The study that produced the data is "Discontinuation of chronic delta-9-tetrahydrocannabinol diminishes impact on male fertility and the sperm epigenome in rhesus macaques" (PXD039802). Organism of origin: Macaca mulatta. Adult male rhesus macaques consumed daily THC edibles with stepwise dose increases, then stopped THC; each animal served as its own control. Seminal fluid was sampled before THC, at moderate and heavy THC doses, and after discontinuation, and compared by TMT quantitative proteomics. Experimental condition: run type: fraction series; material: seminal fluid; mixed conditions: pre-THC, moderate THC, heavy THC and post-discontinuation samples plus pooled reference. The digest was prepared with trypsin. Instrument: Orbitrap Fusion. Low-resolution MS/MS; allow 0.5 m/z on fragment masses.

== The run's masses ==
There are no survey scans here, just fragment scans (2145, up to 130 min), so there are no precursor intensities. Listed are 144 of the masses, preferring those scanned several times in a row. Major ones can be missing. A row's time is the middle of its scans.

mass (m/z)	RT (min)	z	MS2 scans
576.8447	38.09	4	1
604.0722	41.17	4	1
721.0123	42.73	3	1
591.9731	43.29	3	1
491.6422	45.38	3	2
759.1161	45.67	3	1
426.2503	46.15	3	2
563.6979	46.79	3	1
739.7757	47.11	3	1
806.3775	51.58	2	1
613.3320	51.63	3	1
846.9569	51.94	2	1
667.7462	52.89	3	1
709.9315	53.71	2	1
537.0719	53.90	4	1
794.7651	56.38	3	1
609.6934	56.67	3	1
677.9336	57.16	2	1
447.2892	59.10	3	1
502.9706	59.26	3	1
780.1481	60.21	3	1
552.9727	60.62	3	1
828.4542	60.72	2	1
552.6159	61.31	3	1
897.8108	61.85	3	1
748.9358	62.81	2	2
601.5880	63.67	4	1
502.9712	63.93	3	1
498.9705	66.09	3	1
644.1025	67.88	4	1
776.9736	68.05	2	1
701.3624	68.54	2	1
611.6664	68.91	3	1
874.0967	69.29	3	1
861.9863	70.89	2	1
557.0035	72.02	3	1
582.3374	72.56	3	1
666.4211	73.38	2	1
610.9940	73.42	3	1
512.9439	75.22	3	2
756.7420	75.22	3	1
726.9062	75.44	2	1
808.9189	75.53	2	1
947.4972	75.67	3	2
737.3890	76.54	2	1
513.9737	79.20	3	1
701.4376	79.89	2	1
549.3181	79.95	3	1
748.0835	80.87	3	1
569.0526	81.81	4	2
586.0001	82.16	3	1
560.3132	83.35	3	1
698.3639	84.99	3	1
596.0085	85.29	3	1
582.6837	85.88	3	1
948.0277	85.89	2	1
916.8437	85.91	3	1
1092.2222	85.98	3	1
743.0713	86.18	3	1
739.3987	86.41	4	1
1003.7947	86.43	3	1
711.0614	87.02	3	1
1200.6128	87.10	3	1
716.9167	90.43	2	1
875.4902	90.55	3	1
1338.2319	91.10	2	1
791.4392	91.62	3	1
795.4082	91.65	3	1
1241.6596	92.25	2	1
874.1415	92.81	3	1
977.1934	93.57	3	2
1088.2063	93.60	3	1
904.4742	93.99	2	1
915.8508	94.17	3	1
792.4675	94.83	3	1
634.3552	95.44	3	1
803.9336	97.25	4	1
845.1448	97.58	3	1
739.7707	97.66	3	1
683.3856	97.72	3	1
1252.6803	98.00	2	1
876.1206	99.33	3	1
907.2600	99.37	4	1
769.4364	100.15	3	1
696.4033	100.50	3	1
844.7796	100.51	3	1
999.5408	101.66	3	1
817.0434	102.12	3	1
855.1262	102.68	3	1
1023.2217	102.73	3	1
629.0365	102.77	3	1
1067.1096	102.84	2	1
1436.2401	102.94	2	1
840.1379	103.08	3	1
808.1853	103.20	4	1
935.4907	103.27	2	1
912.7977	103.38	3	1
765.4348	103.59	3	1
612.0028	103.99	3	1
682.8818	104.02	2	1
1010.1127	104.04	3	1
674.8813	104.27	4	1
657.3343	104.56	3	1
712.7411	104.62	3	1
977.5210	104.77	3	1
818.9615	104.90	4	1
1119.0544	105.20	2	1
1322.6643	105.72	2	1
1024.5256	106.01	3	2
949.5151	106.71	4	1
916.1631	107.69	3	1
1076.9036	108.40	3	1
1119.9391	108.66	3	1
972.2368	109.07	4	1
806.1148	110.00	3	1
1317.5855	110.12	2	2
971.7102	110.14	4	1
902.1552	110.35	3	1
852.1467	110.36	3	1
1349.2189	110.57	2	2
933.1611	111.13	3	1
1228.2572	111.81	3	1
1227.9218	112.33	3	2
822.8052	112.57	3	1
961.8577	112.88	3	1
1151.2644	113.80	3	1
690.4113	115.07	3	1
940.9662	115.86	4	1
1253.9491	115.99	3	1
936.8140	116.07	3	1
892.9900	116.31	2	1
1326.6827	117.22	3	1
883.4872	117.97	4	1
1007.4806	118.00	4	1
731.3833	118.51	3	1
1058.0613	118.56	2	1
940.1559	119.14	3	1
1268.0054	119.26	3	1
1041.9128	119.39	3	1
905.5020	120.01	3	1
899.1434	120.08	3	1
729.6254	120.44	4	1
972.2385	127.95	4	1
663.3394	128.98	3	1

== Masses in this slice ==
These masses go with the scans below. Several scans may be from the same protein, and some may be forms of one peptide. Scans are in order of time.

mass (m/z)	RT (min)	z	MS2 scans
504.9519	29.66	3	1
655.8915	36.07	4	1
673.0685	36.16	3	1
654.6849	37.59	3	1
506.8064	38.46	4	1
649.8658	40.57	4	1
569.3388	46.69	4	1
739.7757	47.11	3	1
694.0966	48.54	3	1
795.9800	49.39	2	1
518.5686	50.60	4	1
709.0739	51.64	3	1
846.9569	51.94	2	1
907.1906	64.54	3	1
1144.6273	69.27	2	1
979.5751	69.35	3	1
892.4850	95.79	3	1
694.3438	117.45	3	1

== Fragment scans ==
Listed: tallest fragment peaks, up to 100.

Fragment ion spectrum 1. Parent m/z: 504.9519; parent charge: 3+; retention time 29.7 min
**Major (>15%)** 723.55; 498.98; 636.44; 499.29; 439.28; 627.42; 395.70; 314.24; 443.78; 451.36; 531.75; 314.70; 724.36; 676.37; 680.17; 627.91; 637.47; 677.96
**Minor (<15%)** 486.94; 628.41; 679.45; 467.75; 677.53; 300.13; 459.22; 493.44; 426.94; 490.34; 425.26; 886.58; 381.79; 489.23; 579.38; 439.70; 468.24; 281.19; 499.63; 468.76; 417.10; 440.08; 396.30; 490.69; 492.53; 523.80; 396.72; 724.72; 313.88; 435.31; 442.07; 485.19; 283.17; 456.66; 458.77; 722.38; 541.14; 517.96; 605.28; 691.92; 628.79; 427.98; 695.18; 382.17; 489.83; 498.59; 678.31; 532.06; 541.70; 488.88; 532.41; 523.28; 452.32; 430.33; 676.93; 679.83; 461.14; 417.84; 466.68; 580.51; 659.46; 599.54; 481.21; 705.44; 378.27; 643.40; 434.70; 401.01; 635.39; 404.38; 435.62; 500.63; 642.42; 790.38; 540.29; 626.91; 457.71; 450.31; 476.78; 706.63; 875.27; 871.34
Possible sequences: {"(+304.21)-GQHYSGQK(+304.21)": 0.98}
Protein: Semenogelin II (A0A5F8AN13)
Assigned peaks:
ion	m/z
b3(2+)	314.24
b4(2+)	395.70
b5(2+)	439.28
y5(2+)	443.78
y1	451.36
y1 M+1	452.32
b6(2+)	467.75
b2	490.34
p-H2O(3+)	498.98
b7(2+)	531.75
y2	579.38
y2 M+1	580.51
b3	627.42
y3	636.44
y3 M+1	637.47
y4	723.55
y4 M+1	724.36
b4	790.38
y5	886.58

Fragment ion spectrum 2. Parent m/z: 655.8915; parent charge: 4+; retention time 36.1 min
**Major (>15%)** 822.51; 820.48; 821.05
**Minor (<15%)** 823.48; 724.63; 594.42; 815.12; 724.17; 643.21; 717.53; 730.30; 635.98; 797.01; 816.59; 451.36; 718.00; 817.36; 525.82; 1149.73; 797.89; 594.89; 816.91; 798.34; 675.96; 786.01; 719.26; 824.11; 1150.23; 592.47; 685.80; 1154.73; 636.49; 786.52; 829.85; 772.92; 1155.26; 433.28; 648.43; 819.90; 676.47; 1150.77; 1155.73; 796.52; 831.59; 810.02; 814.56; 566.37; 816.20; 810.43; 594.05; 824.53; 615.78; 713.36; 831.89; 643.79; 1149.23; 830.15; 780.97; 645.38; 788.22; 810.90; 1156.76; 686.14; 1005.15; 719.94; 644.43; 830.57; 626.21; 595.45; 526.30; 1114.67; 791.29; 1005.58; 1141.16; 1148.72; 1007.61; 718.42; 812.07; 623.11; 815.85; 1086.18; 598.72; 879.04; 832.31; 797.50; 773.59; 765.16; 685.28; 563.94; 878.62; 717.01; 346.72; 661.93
Possible sequences: {"(+304.21)-QK(+304.21)GQHYSGQK(+304.21)DK(+304.21)": 0.90}
Protein: Semenogelin II (A0A5F8AN13)
Assigned peaks:
ion	m/z
y1	451.36
b5(2+)	594.42
y6(2+)	635.98
b6(2+)	675.96
y7(2+)	717.53
b11(3+) or y11-H2O(3+)	724.17
y8(2+)	786.01

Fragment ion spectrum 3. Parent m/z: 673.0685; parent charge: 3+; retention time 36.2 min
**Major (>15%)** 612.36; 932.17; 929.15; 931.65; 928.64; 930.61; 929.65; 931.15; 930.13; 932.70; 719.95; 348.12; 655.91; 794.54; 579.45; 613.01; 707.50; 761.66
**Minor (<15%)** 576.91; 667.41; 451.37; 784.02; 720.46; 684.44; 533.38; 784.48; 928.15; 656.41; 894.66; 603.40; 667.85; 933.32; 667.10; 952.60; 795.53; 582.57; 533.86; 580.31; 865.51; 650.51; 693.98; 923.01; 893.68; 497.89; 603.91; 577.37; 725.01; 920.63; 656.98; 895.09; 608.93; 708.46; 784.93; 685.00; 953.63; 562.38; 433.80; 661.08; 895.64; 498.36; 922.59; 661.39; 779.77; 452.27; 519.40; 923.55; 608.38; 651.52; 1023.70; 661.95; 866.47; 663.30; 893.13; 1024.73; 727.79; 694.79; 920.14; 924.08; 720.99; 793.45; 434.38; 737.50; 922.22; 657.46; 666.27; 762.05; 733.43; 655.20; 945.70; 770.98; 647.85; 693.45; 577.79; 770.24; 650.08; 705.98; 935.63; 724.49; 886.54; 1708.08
Possible sequences: {"(+304.21)-K(+304.21)EQASASGAQK(+304.21)": 0.99}
Protein: Semenogelin II (A0A5F8AN13)
Assigned peaks:
ion	m/z
y1	451.37
y1 M+1	452.27
b4(2+)	533.38
y2-NH3	562.38
y2	579.45
y2 M+1	580.31
b6-H2O(2+)	603.40
b6(2+)	612.36
y3	650.51
y3 M+1	651.52
b7(2+)	655.91
p-H2O(3+)	667.41
b8(2+)	684.44
y4	707.50
y4 M+1	708.46
b9(2+)	719.95
b1	737.50
b10(2+)	784.02
y5	794.54
y5 M+1	795.53
y6	865.51
y7	952.60
y7 M+1	953.63
y8	1023.70

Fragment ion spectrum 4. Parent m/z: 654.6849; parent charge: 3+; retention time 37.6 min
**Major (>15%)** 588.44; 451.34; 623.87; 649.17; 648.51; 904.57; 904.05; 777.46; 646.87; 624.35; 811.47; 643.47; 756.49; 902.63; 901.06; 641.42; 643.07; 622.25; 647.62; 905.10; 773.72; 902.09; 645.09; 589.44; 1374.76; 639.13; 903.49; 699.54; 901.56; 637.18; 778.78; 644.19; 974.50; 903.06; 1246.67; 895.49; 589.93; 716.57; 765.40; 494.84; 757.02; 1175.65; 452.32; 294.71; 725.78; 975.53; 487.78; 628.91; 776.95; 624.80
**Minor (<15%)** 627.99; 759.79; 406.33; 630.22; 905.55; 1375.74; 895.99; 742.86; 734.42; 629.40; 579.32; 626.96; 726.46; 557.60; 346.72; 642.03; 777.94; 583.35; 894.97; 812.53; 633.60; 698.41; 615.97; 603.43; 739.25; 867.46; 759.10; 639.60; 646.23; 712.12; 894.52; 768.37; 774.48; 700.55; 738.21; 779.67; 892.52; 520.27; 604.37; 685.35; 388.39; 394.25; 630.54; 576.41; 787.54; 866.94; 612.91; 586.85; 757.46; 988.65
Possible sequences: {"(+304.21)-SQQYYSNAQHK(+304.21)": 0.99}
Protein: Semenogelin II (A0A5F8AN13)
Assigned peaks:
ion	m/z
y1	451.34
y1 M+1	452.32
b5(2+)	487.78
y6(2+)	494.84
b2	520.27
y7(2+)	576.41
y2	588.44
y2 M+1	589.44
b8(2+)	623.87
b3	648.51
y3	716.57
b10(2+)	756.49
y4	787.54
b4	811.47
b4 M+1	812.53
y5	901.56
b5	974.50
b5 M+1	975.53
y6	988.65
b7	1175.65
b8	1246.67
b9	1374.76
b9 M+1	1375.74

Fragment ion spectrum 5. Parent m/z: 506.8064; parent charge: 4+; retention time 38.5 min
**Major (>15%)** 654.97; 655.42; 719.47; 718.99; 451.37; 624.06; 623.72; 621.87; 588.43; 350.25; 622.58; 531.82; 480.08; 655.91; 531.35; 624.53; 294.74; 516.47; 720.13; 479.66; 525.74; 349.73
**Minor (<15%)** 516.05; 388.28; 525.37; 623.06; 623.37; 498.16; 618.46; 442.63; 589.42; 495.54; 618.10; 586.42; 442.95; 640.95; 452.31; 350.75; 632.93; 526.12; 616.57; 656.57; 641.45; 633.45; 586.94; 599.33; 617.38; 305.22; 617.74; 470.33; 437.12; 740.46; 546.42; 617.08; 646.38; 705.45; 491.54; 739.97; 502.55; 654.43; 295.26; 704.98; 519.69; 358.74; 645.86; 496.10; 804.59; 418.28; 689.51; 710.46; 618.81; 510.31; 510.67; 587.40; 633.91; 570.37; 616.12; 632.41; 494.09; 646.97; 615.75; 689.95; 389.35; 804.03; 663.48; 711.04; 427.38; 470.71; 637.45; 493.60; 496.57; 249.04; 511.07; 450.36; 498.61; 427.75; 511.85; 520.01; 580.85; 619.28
Possible sequences: {"(+304.21)-LQTSLRPAHQHK(+304.21)": 0.99}
Protein: Semenogelin II (A0A5F8AN13)
Assigned peaks:
ion	m/z
y2(2+)	294.74
b1	418.28
y1	451.37
y1 M+1	452.31
b2	546.42
b8(2+)	586.42
y2	588.43
b9(2+)	654.97
b10(2+)	718.99

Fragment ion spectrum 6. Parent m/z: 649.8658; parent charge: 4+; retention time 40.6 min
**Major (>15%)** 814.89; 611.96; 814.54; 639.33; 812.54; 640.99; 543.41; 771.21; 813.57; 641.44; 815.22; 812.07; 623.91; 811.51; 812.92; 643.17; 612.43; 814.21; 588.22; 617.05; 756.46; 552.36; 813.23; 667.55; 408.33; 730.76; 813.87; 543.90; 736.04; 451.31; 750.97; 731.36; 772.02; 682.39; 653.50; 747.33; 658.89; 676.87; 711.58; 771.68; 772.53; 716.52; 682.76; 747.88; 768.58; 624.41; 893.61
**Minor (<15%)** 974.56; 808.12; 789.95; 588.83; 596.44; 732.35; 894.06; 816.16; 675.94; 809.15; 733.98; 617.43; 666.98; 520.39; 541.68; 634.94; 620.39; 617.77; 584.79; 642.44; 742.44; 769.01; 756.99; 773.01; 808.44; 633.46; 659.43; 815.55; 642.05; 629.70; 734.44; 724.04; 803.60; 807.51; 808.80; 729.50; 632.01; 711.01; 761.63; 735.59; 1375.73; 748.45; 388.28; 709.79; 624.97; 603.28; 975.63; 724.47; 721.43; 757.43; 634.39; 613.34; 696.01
Compared with scan 4, the neutral mass is about 634.40 Da heavier. The peaks in common include that scan's b2, b4, b5, b8(2+), b10(2+) and y1. Moved by the same mass, divided by the ion's charge: scan 4's y6(2+) to 812.07 (y9(2+) here), y7(2+) to 893.61 (y10(2+) here).
Possible sequences: {"(+304.21)-SQQYYSNAQHK(+304.21)TTK(+304.21)": 0.99}
Protein: Semenogelin II (A0A5F8AN13)
Assigned peaks:
ion	m/z
y1	451.31
b2	520.39
y4(2+)	543.41
y2	552.36
b7(2+)	588.22
y5(2+)	611.96
a3	620.39
b8(2+)	623.91
y3	653.50
y7(2+)	711.58
b10(2+)	756.46
y8(2+)	768.58
b4	811.51
y9(2+)	812.07
y10(2+)	893.61
b5	974.56
b5 M+1	975.63

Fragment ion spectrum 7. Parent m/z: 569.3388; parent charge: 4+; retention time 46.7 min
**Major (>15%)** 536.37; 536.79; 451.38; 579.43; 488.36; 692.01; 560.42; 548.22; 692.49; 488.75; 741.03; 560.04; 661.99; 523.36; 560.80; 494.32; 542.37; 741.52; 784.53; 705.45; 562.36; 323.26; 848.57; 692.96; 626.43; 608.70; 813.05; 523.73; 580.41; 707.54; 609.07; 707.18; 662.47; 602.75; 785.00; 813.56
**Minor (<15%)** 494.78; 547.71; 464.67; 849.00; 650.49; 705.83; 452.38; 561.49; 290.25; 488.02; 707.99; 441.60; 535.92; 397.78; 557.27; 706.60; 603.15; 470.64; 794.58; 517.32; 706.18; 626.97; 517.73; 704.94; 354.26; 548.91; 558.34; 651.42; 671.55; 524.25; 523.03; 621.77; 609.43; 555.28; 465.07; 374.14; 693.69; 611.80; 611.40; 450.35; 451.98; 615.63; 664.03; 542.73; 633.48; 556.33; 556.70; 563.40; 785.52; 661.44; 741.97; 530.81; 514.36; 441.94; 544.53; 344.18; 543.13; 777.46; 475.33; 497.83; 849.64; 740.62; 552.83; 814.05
Compared with scan 3, this peptide measures about 257.14 Da heavier. Recurring here: that scan's y1, y2, y3, y4 and y5. Shifted by that mass, divided by the ion's charge: scan 3's b4(2+) to 661.99 (b7(2+) here), b6(2+) to 741.03 (b9(2+) here), b7(2+) to 784.53 (b10(2+) here), b8(2+) to 813.05 (b11(2+) here).
Possible sequences: {"(+304.21)-GLSK(+304.21)EQASASGAQK(+304.21)": 0.99}
Protein: Semenogelin II (A0A5F8AN13)
Assigned peaks:
ion	m/z
y1	451.38
b2	475.33
y2	579.43
y2 M+1	580.41
b6(2+)	626.43
y3	650.49
b7(2+)	661.99
b8(2+)	705.45
y4	707.54
b9(2+)	741.03
b10(2+)	784.53
y5	794.58
b11(2+)	813.05

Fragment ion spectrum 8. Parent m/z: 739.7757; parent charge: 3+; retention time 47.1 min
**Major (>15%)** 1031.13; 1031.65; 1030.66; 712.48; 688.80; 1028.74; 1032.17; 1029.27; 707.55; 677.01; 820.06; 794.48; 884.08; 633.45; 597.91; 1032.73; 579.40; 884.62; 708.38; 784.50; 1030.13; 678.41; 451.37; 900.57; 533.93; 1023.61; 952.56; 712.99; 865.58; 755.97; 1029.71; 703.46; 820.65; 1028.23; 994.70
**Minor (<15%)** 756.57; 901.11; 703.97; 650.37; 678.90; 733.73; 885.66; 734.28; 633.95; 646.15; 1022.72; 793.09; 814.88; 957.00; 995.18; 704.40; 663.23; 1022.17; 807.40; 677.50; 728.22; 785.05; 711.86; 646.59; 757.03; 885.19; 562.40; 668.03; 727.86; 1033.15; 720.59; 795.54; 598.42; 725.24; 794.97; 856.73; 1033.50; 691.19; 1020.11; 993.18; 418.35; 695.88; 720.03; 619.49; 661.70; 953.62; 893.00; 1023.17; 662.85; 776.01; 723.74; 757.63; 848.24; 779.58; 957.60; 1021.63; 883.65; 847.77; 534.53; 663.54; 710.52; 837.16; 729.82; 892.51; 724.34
Relative to scan 7, the neutral mass is about 57.02 Da lighter. Recurring here: that scan's y1, y2, y3, y4 and y5. Shifted by that mass, divided by the ion's charge: scan 7's b2 to 418.35 (b1 here), b6(2+) to 597.91 (b5(2+) here), b7(2+) to 633.45 (b6(2+) here), b8(2+) to 677.01 (b7(2+) here), b9(2+) to 712.48 (b8(2+) here).
Possible sequences: {"(+304.21)-LSK(+304.21)EQASASGAQK(+304.21)": 0.99}
Protein: Semenogelin II (A0A5F8AN13)
Assigned peaks:
ion	m/z
b1	418.35
y1	451.37
b4(2+)	533.93
y2	579.40
b5(2+)	597.91
b6(2+)	633.45
y3	650.37
b7(2+)	677.01
y4	707.55
y4 M+1	708.38
b8(2+)	712.48
b9(2+)	755.97
b10(2+)	784.50
y5	794.48
b11(2+)	820.06
y6	865.58
b12(2+)	884.08
y12(2+)	900.57
y7	952.56
y7 M+1	953.62
y8	1023.61

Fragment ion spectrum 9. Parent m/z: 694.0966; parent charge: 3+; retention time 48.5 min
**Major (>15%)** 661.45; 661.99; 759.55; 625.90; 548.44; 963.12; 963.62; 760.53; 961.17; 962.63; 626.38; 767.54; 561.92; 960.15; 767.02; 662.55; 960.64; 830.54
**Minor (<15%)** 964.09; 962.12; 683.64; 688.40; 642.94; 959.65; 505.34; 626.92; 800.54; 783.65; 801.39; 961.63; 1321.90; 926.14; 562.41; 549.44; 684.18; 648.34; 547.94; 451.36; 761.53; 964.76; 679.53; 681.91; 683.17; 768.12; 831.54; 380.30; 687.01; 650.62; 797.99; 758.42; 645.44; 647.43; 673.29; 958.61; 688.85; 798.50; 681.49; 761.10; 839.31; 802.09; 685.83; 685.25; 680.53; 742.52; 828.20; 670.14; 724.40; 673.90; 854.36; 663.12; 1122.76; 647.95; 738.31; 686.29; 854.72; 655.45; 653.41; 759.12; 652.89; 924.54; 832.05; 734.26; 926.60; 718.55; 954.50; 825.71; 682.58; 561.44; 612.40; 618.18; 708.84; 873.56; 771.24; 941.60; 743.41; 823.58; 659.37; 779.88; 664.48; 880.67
Possible sequences: {"(+304.21)-GK(+304.21)SQIQAPNPK(+304.21)": 0.99}
Protein: Semenogelin II (A0A5F8AN13)
Assigned peaks:
ion	m/z
y1	451.36
b4(2+)	505.34
y2	548.44
y2 M+1	549.44
b5(2+)	561.92
b6(2+)	625.90
y3-NH3	645.44
b7(2+)	661.45
p-H2O(3+)	688.40
y4-NH3	742.52
y4	759.55
y4 M+1	760.53
b9(2+)	767.02
y5	830.54
y5 M+1	831.54
y6	958.61
b5	1122.76
b7	1321.90

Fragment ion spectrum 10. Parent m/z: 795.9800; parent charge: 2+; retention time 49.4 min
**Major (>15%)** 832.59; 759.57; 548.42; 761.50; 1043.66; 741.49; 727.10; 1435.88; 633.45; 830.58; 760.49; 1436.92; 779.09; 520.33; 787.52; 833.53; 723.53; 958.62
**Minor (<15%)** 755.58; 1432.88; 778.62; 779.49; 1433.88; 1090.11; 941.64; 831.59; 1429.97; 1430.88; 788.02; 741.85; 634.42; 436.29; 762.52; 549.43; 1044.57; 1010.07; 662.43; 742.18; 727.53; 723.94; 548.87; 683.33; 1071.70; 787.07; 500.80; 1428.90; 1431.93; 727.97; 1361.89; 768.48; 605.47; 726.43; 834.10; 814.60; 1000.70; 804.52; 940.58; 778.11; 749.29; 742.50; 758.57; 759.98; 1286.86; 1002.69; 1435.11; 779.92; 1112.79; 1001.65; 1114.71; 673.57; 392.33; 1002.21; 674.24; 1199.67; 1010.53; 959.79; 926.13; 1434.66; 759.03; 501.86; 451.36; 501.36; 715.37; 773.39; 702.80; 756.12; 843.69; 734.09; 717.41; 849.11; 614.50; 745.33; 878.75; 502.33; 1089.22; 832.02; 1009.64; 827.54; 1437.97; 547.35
Compared with scan 9, this peptide measures about 489.32 Da lighter. Shared peaks include scan 9's y1, y2, y4, y5 and y6. Moved by the same mass: scan 9's b5 to 633.45 (b3 here), b7 to 832.59 (b5 here).
Possible sequences: {"(+304.21)-SQIQAPNPK(+304.21)": 0.99}
Protein: Semenogelin II (A0A5F8AN13)
Assigned peaks:
ion	m/z
b1	392.33
y1	451.36
b2	520.33
y2	548.42
a3	605.47
b3	633.45
b3 M+1	634.42
y3	662.43
y4	759.57
b4	761.50
b4 M+1	762.52
a5	804.52
b5-H2O	814.60
y5	830.58
y5 M+1	831.59
b5	832.59
b5 M+1	833.53
y6-H2O	940.58
y6-NH3	941.64
y6	958.62
y6 M+1	959.79
b7	1043.66
b7 M+1	1044.57
y7	1071.70
y8	1199.67

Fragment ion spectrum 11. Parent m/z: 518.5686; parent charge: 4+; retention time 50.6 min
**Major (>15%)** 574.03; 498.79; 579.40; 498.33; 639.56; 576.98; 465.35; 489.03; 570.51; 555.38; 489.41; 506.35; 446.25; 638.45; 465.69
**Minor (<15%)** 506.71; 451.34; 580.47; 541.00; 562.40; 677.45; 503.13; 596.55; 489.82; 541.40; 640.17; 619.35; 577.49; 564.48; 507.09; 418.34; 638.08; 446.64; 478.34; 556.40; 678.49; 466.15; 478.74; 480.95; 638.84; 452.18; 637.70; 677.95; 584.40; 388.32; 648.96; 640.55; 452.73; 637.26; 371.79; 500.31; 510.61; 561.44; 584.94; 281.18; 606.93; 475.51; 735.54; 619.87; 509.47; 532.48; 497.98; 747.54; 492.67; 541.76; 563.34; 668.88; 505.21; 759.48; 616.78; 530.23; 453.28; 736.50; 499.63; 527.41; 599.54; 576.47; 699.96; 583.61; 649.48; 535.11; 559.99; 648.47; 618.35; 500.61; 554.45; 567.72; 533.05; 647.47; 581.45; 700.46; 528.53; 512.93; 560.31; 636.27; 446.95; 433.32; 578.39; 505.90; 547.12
Possible sequences: {"(+304.21)-LHYGEK(+304.21)GVQK(+304.21)": 0.99}
Protein: Semenogelin II (A0A5F8AN13)
Assigned peaks:
ion	m/z
b1	418.34
y1	451.34
b8(3+)	498.79
b2	555.38
b2 M+1	556.40
y2-NH3	562.40
y2-NH3 M+1	563.34
y2	579.40
y2 M+1	580.47
y7(2+)	677.45
y4	735.54

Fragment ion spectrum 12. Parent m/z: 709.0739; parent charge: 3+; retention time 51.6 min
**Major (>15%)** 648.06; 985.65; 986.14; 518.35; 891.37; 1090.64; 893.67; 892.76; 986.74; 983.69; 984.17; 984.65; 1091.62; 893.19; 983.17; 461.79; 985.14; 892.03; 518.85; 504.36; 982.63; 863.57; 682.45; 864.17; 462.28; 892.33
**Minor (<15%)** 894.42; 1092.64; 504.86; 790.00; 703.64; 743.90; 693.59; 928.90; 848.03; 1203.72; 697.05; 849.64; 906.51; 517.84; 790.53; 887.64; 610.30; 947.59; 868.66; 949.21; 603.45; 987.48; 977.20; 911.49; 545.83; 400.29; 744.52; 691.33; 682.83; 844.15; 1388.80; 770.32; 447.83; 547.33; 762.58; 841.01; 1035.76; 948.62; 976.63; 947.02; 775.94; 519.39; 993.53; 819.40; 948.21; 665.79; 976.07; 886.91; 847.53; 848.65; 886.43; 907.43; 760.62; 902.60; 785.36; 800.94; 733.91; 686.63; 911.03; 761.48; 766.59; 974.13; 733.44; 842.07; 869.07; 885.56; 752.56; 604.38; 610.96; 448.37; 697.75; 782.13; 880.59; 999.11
Possible sequences: {"(+304.21)-K(+304.21)GQLPSGSSQFPQR": 0.99}
Protein: Semenogelin II (A0A5F8AN13)
Assigned peaks:
ion	m/z
y3	400.29
b3(2+)	461.79
b4(2+)	518.35
y10(2+)	545.83
y4	547.33
b6(2+)	610.30
b8(2+)	682.45
y6	762.58
a2	766.59
b10(2+)	790.00
b11(2+)	863.57
y8	906.51
y8 M+1	907.43
b13(2+)	976.07
y9	993.53
b4	1035.76
y10	1090.64
y10 M+1	1091.62
y11	1203.72
y13	1388.80

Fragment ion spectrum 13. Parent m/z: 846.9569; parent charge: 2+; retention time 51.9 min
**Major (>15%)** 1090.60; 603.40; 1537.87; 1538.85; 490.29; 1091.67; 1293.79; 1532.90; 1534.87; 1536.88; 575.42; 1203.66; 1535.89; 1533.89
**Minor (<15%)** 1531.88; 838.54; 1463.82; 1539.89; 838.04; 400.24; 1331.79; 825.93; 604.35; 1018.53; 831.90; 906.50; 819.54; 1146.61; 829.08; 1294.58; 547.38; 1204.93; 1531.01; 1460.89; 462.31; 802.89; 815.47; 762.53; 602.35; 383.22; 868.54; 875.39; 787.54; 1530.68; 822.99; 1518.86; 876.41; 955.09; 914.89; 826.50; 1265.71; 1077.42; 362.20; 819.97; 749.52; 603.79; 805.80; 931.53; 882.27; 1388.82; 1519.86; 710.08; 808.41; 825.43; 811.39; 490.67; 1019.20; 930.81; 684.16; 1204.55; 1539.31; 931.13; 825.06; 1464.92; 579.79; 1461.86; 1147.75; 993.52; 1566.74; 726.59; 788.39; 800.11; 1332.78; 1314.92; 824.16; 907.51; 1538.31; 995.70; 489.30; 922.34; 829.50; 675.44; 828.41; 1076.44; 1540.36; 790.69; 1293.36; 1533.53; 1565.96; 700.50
Compared with scan 12, the neutral mass is about 432.30 Da lighter. Recurring here: that scan's y3, y4, y8, y9, y10 and y11. Shifted by that mass: that scan's b4 to 603.40 (b3 here).
Possible sequences: {"(+304.21)-GQLPSGSSQFPQR": 0.99}
Protein: Semenogelin II (A0A5F8AN13)
Assigned peaks:
ion	m/z
b1	362.20
y3-NH3	383.22
y3	400.24
a2	462.31
b2	490.29
y4	547.38
a3	575.42
y11(2+)	602.35
b3	603.40
y5	675.44
b4	700.50
b5	787.54
b5 M+1	788.39
b6-H2O	826.50
p-H2O(2+)	838.04
y8	906.50
y8 M+1	907.51
b7	931.53
y9	993.52
b8	1018.53
y10	1090.60
y10 M+1	1091.67
b9	1146.61
b9 M+1	1147.75
y11	1203.66
y11 M+1	1204.55
a10	1265.71
b10	1293.79
y12	1331.79
y12 M+1	1332.78
b12	1518.86
b12 M+1	1519.86

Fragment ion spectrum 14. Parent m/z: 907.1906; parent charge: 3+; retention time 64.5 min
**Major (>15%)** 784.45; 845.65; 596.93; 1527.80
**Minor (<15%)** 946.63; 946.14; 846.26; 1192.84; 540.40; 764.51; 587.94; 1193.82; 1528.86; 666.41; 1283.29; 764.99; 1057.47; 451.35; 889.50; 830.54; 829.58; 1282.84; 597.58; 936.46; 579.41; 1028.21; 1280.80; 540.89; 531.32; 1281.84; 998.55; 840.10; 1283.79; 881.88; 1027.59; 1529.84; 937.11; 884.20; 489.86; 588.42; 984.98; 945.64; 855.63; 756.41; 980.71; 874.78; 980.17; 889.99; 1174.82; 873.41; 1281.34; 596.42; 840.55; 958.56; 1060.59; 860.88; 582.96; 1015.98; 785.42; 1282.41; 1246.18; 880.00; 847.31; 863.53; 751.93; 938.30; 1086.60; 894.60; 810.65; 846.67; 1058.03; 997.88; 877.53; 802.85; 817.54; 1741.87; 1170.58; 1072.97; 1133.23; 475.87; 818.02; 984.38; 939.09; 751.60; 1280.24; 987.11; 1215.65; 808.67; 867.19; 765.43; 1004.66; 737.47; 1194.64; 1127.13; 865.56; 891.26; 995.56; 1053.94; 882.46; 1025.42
Possible sequences: {"(+304.21)-K(+304.21)QITIPSQEQEYSQK(+304.21)": 0.99}
Protein: Semenogelin II (A0A5F8AN13)
Assigned peaks:
ion	m/z
y1	451.35
b3(2+)	489.86
b4(2+)	540.40
y2	579.41
b5-H2O(2+)	587.94
b5(2+)	596.93
y3	666.41
y10(2+)	764.51
b9(2+)	817.54
y4	829.58
b2	865.56
b11(2+)	946.14
y5	958.56
b12(2+)	1027.59
y6	1086.60
b5-H2O	1174.82
b5	1192.84
b5 M+1	1193.82
y7	1215.65
y10	1527.80
y10 M+1	1528.86
y12	1741.87

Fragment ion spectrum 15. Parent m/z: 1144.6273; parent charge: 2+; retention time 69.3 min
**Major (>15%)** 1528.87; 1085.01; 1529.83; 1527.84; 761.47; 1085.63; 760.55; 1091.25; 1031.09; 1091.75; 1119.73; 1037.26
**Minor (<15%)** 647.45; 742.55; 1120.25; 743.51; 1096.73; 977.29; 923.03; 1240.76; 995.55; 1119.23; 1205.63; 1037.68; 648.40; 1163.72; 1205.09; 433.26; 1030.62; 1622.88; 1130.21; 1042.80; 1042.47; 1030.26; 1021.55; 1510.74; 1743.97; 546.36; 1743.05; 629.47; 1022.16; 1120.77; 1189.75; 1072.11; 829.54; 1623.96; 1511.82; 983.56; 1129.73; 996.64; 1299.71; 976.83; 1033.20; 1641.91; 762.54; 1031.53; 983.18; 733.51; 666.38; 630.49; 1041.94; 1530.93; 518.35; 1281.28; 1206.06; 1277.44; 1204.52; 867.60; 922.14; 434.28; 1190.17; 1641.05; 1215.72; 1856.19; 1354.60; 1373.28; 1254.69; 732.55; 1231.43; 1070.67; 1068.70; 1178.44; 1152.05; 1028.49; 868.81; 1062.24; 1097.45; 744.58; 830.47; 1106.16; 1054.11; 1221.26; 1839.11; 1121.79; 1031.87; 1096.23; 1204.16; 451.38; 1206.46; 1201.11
Relative to scan 14, the neutral mass is about 431.31 Da lighter. Recurring here: that scan's y1, y3 and y7.
Possible sequences: {"(+304.21)-QITIPSQ(+0.98)EQEYSQK(+304.21)": 0.50, "(+304.21)-QITIPSQEQEYSQK(+304.21) as its M+1 isotope": 0.35, "(+304.21)-QITIPSQEQ(+0.98)EYSQK(+304.21)": 0.10}
Protein: Semenogelin II (A0A5F8AN13)
Assigned peaks (best match):
ion	m/z
b1	433.26
y1	451.38
a2	518.35
b2	546.36
b3-H2O	629.47
b3	647.45
y3	666.38
a4	732.55
b4-H2O	742.55
b4	760.55
y6-H2O	1068.70
y7	1215.72
y10-H2O	1510.74
y10	1528.87
y10 M+1	1529.83
b11	1622.88
y11	1641.91
y12	1743.05
y12 M+1	1743.97

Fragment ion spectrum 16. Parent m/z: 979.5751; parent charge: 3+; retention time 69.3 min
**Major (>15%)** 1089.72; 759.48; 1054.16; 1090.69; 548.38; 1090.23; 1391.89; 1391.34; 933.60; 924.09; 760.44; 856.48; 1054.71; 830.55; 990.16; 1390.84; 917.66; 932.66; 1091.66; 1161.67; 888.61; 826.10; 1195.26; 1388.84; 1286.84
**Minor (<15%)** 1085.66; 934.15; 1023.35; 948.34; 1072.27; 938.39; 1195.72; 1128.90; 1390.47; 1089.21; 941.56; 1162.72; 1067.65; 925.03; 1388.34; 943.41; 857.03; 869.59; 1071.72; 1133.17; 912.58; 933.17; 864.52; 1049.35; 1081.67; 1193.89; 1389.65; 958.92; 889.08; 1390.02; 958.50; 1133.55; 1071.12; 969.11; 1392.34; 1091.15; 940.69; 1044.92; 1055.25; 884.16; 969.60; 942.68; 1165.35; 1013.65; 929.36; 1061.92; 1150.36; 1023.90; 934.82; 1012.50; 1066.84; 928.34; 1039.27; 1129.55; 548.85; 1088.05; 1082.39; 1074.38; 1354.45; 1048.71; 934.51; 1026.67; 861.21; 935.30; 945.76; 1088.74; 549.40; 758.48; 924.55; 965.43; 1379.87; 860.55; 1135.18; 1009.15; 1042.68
Compared with scan 9, the neutral mass is about 856.44 Da heavier. Recurring here: scan 9's y2, y4, y5 and y6. Shifted by that mass, divided by the ion's charge: scan 9's b4(2+) to 933.60 (b12(2+) here), b5(2+) to 990.16 (b13(2+) here), b6(2+) to 1054.16 (b14(2+) here), b7(2+) to 1089.72 (b15(2+) here), b9(2+) to 1195.26 (b17(2+) here).
Possible sequences: {"(+304.21)-SQTENLIAGK(+304.21)SQIQAPNPK(+304.21)": 0.99}
Protein: Semenogelin II (A0A5F8AN13)
Assigned peaks:
ion	m/z
y2	548.38
y4	759.48
y4 M+1	760.44
b10(2+)	826.10
y5	830.55
b5	864.52
b11(2+)	869.59
y11(2+)	888.61
y12(2+)	924.09
b12(2+)	933.60
y6-NH3	941.56
y6	958.50
b13(2+)	990.16
b14(2+)	1054.16
y7	1071.72
b15(2+)	1089.72
b8	1161.67
b8 M+1	1162.72
b17(2+)	1195.26
y9	1286.84

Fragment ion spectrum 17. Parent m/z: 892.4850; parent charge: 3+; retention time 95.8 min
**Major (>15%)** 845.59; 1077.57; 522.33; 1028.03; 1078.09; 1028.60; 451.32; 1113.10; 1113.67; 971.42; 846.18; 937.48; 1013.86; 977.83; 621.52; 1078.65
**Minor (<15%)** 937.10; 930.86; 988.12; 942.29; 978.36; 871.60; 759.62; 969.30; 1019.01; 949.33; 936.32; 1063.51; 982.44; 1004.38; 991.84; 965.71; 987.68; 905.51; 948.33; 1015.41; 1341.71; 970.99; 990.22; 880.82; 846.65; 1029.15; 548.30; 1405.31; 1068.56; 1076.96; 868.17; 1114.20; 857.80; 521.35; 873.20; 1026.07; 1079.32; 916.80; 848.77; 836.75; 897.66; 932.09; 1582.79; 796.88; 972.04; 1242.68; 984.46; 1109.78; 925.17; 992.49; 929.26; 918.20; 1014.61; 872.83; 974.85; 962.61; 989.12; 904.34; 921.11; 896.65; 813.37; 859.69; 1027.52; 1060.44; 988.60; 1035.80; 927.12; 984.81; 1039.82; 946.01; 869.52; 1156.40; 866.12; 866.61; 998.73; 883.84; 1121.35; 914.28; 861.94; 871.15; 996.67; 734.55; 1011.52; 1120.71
Possible sequences: {"(+304.21)-TQGGSQTN(+0.98)YVLQTEELVAK(+304.21)": 0.35, "(+304.21)-TQGGSQ(+0.98)TNYVLQTEELVAK(+304.21)": 0.30, "(+304.21)-TQ(+0.98)GGSQTNYVLQTEELVAK(+304.21)": 0.20, "(+304.21)-TQGGSQTNYVLQ(+0.98)TEELVAK(+304.21)": 0.05}
Protein: Semenogelin II (A0A5F8AN13)
Assigned peaks (best match):
ion	m/z
y1	451.32
y2	522.33
y3	621.52
y4	734.55
b6-H2O or y5-H2O	845.59
y14(2+)	970.99
y6	992.49
b16-H2O(2+)	1019.01
b16(2+)	1028.03
b17(2+)	1077.57
b18(2+)	1113.10
b9	1242.68
b10	1341.71
b12	1582.79

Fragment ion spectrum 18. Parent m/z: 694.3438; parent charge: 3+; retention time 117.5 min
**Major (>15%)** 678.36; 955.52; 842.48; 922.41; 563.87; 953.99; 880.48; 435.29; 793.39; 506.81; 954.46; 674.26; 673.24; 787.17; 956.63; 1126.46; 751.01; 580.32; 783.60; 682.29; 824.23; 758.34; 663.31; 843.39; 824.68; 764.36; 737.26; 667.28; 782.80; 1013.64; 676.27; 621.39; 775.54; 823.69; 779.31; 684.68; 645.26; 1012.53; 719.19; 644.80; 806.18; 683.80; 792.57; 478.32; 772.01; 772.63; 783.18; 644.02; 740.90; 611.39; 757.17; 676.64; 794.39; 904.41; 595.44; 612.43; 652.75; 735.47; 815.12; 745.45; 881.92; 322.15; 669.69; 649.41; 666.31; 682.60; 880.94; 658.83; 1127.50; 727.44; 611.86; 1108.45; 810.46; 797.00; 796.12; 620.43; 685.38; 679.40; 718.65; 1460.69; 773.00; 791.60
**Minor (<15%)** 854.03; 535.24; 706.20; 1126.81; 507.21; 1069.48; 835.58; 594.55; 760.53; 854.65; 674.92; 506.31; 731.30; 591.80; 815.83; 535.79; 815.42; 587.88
Possible sequences: {"(+304.21)-FFQDIGFEDGWLM(+15.99)R": 0.99}
Protein: Lysosomal phospholipase A and acyltransferase (PLA2G15, A0A1D5RAG6)
Assigned peaks:
ion	m/z
y2	322.15
y3	435.29
y8(2+)	535.24
y9(2+)	563.87
b7(2+)	580.32
y10(2+)	620.43
y4	621.39
b8(2+)	644.80
y5	678.36
y5 M+1	679.40
b3	727.44
y6	793.39
y6 M+1	794.39
b11(2+)	824.23
b4	842.48
b4 M+1	843.39
b12(2+)	880.48
y7	922.41
b13(2+)	953.99
b5	955.52
b5 M+1	956.63
b6	1012.53
y8	1069.48
y9	1126.46
b10	1460.69

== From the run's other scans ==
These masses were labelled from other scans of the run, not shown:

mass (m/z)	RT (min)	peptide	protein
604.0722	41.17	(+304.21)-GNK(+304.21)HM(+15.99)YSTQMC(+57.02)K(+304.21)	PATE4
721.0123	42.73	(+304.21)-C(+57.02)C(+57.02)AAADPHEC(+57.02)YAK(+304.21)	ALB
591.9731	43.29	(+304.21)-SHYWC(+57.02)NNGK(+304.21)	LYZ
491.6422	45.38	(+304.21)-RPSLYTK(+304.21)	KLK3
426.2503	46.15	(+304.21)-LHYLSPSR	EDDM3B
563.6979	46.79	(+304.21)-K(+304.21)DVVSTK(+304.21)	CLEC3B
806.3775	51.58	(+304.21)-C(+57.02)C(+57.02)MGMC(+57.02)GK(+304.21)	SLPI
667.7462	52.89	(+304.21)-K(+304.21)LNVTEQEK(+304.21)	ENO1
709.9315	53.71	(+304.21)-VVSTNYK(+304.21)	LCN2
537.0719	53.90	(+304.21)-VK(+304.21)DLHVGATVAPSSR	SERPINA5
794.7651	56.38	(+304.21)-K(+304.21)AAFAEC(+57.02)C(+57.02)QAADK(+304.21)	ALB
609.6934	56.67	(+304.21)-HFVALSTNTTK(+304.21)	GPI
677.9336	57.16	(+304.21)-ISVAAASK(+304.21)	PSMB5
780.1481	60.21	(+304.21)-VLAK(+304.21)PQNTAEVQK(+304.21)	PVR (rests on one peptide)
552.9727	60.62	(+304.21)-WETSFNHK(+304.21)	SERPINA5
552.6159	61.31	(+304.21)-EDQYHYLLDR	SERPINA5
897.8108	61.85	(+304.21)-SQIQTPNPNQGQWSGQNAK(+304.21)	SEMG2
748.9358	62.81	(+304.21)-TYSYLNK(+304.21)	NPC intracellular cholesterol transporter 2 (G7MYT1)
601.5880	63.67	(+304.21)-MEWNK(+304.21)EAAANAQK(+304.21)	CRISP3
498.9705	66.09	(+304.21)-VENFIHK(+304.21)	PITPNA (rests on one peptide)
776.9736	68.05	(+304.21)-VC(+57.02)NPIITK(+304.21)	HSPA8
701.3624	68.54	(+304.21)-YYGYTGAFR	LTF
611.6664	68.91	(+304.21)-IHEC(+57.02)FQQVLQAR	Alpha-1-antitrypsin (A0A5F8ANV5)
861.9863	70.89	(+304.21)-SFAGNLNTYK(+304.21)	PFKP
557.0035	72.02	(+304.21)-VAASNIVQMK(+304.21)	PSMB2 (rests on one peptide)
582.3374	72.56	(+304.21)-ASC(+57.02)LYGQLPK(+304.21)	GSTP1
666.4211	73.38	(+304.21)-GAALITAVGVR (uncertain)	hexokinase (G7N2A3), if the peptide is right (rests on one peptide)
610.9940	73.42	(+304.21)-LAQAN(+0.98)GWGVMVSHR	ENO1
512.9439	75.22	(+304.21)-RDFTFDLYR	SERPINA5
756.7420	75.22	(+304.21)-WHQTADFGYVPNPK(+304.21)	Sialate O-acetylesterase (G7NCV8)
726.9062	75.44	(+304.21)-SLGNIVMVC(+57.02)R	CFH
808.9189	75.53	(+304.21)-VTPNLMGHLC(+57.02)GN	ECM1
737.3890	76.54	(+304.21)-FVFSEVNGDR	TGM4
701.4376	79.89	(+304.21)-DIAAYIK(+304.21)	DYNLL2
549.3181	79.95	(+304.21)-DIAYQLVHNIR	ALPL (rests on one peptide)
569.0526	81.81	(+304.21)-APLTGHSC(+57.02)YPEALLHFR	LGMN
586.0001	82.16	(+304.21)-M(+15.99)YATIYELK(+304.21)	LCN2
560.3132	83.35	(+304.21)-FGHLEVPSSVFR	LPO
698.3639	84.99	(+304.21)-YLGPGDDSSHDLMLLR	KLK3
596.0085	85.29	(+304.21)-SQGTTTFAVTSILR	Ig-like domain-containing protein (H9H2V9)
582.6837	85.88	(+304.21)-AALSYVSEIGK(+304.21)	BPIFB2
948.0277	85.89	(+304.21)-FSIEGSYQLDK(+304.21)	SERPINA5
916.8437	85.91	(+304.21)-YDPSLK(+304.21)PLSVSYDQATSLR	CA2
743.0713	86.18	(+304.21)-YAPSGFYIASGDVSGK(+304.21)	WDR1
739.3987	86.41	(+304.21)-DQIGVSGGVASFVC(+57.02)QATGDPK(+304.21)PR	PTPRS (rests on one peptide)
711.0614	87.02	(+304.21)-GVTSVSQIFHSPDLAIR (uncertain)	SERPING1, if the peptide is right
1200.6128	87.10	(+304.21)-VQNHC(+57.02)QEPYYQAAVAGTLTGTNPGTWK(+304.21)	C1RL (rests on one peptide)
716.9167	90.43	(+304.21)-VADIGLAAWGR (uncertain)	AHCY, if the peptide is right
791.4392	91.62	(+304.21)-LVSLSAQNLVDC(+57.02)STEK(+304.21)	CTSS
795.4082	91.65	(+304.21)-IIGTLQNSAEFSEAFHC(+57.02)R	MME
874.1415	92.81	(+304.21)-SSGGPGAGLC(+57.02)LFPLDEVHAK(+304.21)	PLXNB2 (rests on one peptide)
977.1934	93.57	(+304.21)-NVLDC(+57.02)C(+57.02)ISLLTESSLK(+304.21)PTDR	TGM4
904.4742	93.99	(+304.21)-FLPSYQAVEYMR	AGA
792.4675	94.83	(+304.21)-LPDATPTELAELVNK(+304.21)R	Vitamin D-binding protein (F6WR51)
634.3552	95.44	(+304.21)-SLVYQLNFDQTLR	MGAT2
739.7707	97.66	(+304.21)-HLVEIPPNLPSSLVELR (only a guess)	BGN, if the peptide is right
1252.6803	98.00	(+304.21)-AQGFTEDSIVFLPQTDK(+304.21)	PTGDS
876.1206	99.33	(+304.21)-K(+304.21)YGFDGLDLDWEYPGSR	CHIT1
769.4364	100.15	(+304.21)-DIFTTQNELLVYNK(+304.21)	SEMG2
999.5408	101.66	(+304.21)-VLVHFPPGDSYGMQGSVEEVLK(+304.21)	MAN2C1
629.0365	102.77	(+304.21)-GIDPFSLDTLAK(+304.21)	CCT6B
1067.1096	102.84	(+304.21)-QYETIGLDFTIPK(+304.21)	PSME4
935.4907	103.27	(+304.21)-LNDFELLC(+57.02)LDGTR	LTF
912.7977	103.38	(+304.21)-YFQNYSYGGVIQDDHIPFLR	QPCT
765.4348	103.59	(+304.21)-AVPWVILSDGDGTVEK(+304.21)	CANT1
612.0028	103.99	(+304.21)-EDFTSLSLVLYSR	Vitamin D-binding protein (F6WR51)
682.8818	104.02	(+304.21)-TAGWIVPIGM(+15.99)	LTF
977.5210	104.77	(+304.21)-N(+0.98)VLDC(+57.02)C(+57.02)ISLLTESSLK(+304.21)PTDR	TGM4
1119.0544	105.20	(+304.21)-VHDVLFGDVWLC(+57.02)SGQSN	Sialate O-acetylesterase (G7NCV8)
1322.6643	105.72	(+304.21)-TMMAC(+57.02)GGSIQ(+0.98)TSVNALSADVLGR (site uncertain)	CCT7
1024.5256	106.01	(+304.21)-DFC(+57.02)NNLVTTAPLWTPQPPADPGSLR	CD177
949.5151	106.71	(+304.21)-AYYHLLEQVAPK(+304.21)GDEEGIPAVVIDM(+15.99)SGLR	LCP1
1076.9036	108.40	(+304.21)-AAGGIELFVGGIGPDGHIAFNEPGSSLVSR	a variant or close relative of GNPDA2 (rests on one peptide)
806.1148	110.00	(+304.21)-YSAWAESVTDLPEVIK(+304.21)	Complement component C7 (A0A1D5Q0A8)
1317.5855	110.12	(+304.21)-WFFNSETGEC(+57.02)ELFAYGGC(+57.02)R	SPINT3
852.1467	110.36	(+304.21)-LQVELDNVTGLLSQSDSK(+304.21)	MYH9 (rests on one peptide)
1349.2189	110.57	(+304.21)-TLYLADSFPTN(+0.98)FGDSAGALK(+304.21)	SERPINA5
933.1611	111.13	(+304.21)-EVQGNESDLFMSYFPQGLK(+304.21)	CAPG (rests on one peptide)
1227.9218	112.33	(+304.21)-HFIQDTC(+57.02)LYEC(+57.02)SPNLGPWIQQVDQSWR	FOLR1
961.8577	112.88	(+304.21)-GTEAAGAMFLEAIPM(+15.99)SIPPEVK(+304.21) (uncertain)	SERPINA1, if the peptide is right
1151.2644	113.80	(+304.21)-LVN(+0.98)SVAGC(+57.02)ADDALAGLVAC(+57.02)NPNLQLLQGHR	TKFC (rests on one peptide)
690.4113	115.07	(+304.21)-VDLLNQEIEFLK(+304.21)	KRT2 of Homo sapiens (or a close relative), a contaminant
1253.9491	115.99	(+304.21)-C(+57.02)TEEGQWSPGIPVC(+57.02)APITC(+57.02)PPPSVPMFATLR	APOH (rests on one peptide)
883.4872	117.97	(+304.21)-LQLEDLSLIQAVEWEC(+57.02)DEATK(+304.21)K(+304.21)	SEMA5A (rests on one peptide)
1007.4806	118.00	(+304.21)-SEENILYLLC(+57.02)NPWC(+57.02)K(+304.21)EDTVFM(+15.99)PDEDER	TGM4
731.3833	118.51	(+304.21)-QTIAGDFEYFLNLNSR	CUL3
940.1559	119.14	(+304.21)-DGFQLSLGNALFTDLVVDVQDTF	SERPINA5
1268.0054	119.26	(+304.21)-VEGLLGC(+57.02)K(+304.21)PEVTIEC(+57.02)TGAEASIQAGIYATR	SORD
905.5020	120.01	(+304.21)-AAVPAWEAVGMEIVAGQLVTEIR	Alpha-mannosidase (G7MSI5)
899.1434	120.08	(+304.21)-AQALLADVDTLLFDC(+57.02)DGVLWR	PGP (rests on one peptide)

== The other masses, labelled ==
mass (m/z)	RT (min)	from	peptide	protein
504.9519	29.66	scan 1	(+304.21)-GQHYSGQK(+304.21)	Semenogelin II (A0A5F8AN13)
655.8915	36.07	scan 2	(+304.21)-QK(+304.21)GQHYSGQK(+304.21)DK(+304.21)	Semenogelin II (A0A5F8AN13)
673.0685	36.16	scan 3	(+304.21)-K(+304.21)EQASASGAQK(+304.21)	Semenogelin II (A0A5F8AN13)
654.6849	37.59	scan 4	(+304.21)-SQQYYSNAQHK(+304.21)	Semenogelin II (A0A5F8AN13)
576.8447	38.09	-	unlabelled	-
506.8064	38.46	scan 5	(+304.21)-LQTSLRPAHQHK(+304.21)	Semenogelin II (A0A5F8AN13)
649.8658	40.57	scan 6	(+304.21)-SQQYYSNAQHK(+304.21)TTK(+304.21)	Semenogelin II (A0A5F8AN13)
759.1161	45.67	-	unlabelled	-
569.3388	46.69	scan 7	(+304.21)-GLSK(+304.21)EQASASGAQK(+304.21)	Semenogelin II (A0A5F8AN13)
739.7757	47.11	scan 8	(+304.21)-LSK(+304.21)EQASASGAQK(+304.21)	Semenogelin II (A0A5F8AN13)
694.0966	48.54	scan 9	(+304.21)-GK(+304.21)SQIQAPNPK(+304.21)	Semenogelin II (A0A5F8AN13)
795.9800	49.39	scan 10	(+304.21)-SQIQAPNPK(+304.21)	Semenogelin II (A0A5F8AN13)
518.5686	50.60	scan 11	(+304.21)-LHYGEK(+304.21)GVQK(+304.21)	Semenogelin II (A0A5F8AN13)
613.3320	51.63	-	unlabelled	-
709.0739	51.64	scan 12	(+304.21)-K(+304.21)GQLPSGSSQFPQR	Semenogelin II (A0A5F8AN13)
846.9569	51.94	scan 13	(+304.21)-GQLPSGSSQFPQR	Semenogelin II (A0A5F8AN13)
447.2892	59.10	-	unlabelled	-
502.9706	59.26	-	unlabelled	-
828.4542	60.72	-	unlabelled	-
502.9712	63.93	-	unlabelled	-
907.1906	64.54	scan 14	(+304.21)-K(+304.21)QITIPSQEQEYSQK(+304.21)	Semenogelin II (A0A5F8AN13)
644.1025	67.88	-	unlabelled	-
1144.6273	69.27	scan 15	(+304.21)-QITIPSQ(+0.98)EQEYSQK(+304.21) (modification uncertain)	Semenogelin II (A0A5F8AN13)
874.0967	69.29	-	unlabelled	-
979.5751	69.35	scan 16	(+304.21)-SQTENLIAGK(+304.21)SQIQAPNPK(+304.21)	Semenogelin II (A0A5F8AN13)
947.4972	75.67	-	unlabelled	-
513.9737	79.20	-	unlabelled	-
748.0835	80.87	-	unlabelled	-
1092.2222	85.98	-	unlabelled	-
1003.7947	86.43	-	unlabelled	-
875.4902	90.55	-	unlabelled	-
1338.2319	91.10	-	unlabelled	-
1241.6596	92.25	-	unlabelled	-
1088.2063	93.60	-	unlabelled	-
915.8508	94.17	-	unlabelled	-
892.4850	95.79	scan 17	(+304.21)-TQGGSQTN(+0.98)YVLQTEELVAK(+304.21) (site uncertain)	Semenogelin II (A0A5F8AN13)
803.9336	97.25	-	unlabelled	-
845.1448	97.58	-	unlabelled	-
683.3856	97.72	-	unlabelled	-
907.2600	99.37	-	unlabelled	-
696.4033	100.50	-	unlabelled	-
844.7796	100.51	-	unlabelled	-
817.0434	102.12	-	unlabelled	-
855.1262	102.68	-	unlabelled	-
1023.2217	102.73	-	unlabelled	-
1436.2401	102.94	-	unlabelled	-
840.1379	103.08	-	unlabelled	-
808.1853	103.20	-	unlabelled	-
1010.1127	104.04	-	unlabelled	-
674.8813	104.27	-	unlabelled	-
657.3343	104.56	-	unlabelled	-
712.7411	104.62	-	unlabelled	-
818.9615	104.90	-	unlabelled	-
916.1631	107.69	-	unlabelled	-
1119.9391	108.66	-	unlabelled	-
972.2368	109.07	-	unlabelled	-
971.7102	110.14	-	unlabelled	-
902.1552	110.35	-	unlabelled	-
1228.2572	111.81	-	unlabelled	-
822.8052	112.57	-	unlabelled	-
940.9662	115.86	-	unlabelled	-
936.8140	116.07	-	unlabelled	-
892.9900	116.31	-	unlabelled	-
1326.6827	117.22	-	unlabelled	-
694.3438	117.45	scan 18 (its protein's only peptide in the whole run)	(+304.21)-FFQDIGFEDGWLM(+15.99)R	PLA2G15 (rests on one peptide)
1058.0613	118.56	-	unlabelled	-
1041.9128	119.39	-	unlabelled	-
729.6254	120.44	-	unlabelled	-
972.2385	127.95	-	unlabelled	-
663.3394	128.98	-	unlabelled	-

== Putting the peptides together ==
- Scans 1, 2, 3, 4, 5, 6, 7, 8, 9, 10, 11, 12, 13, 14, 15, 16 and 17: 17 peptides of Semenogelin II (A0A5F8AN13). These scans cover residues 23-48, 76-89, 164-177, 180-198, 228-239, 442-456, 652-661 and 670-688 of its 756 residues.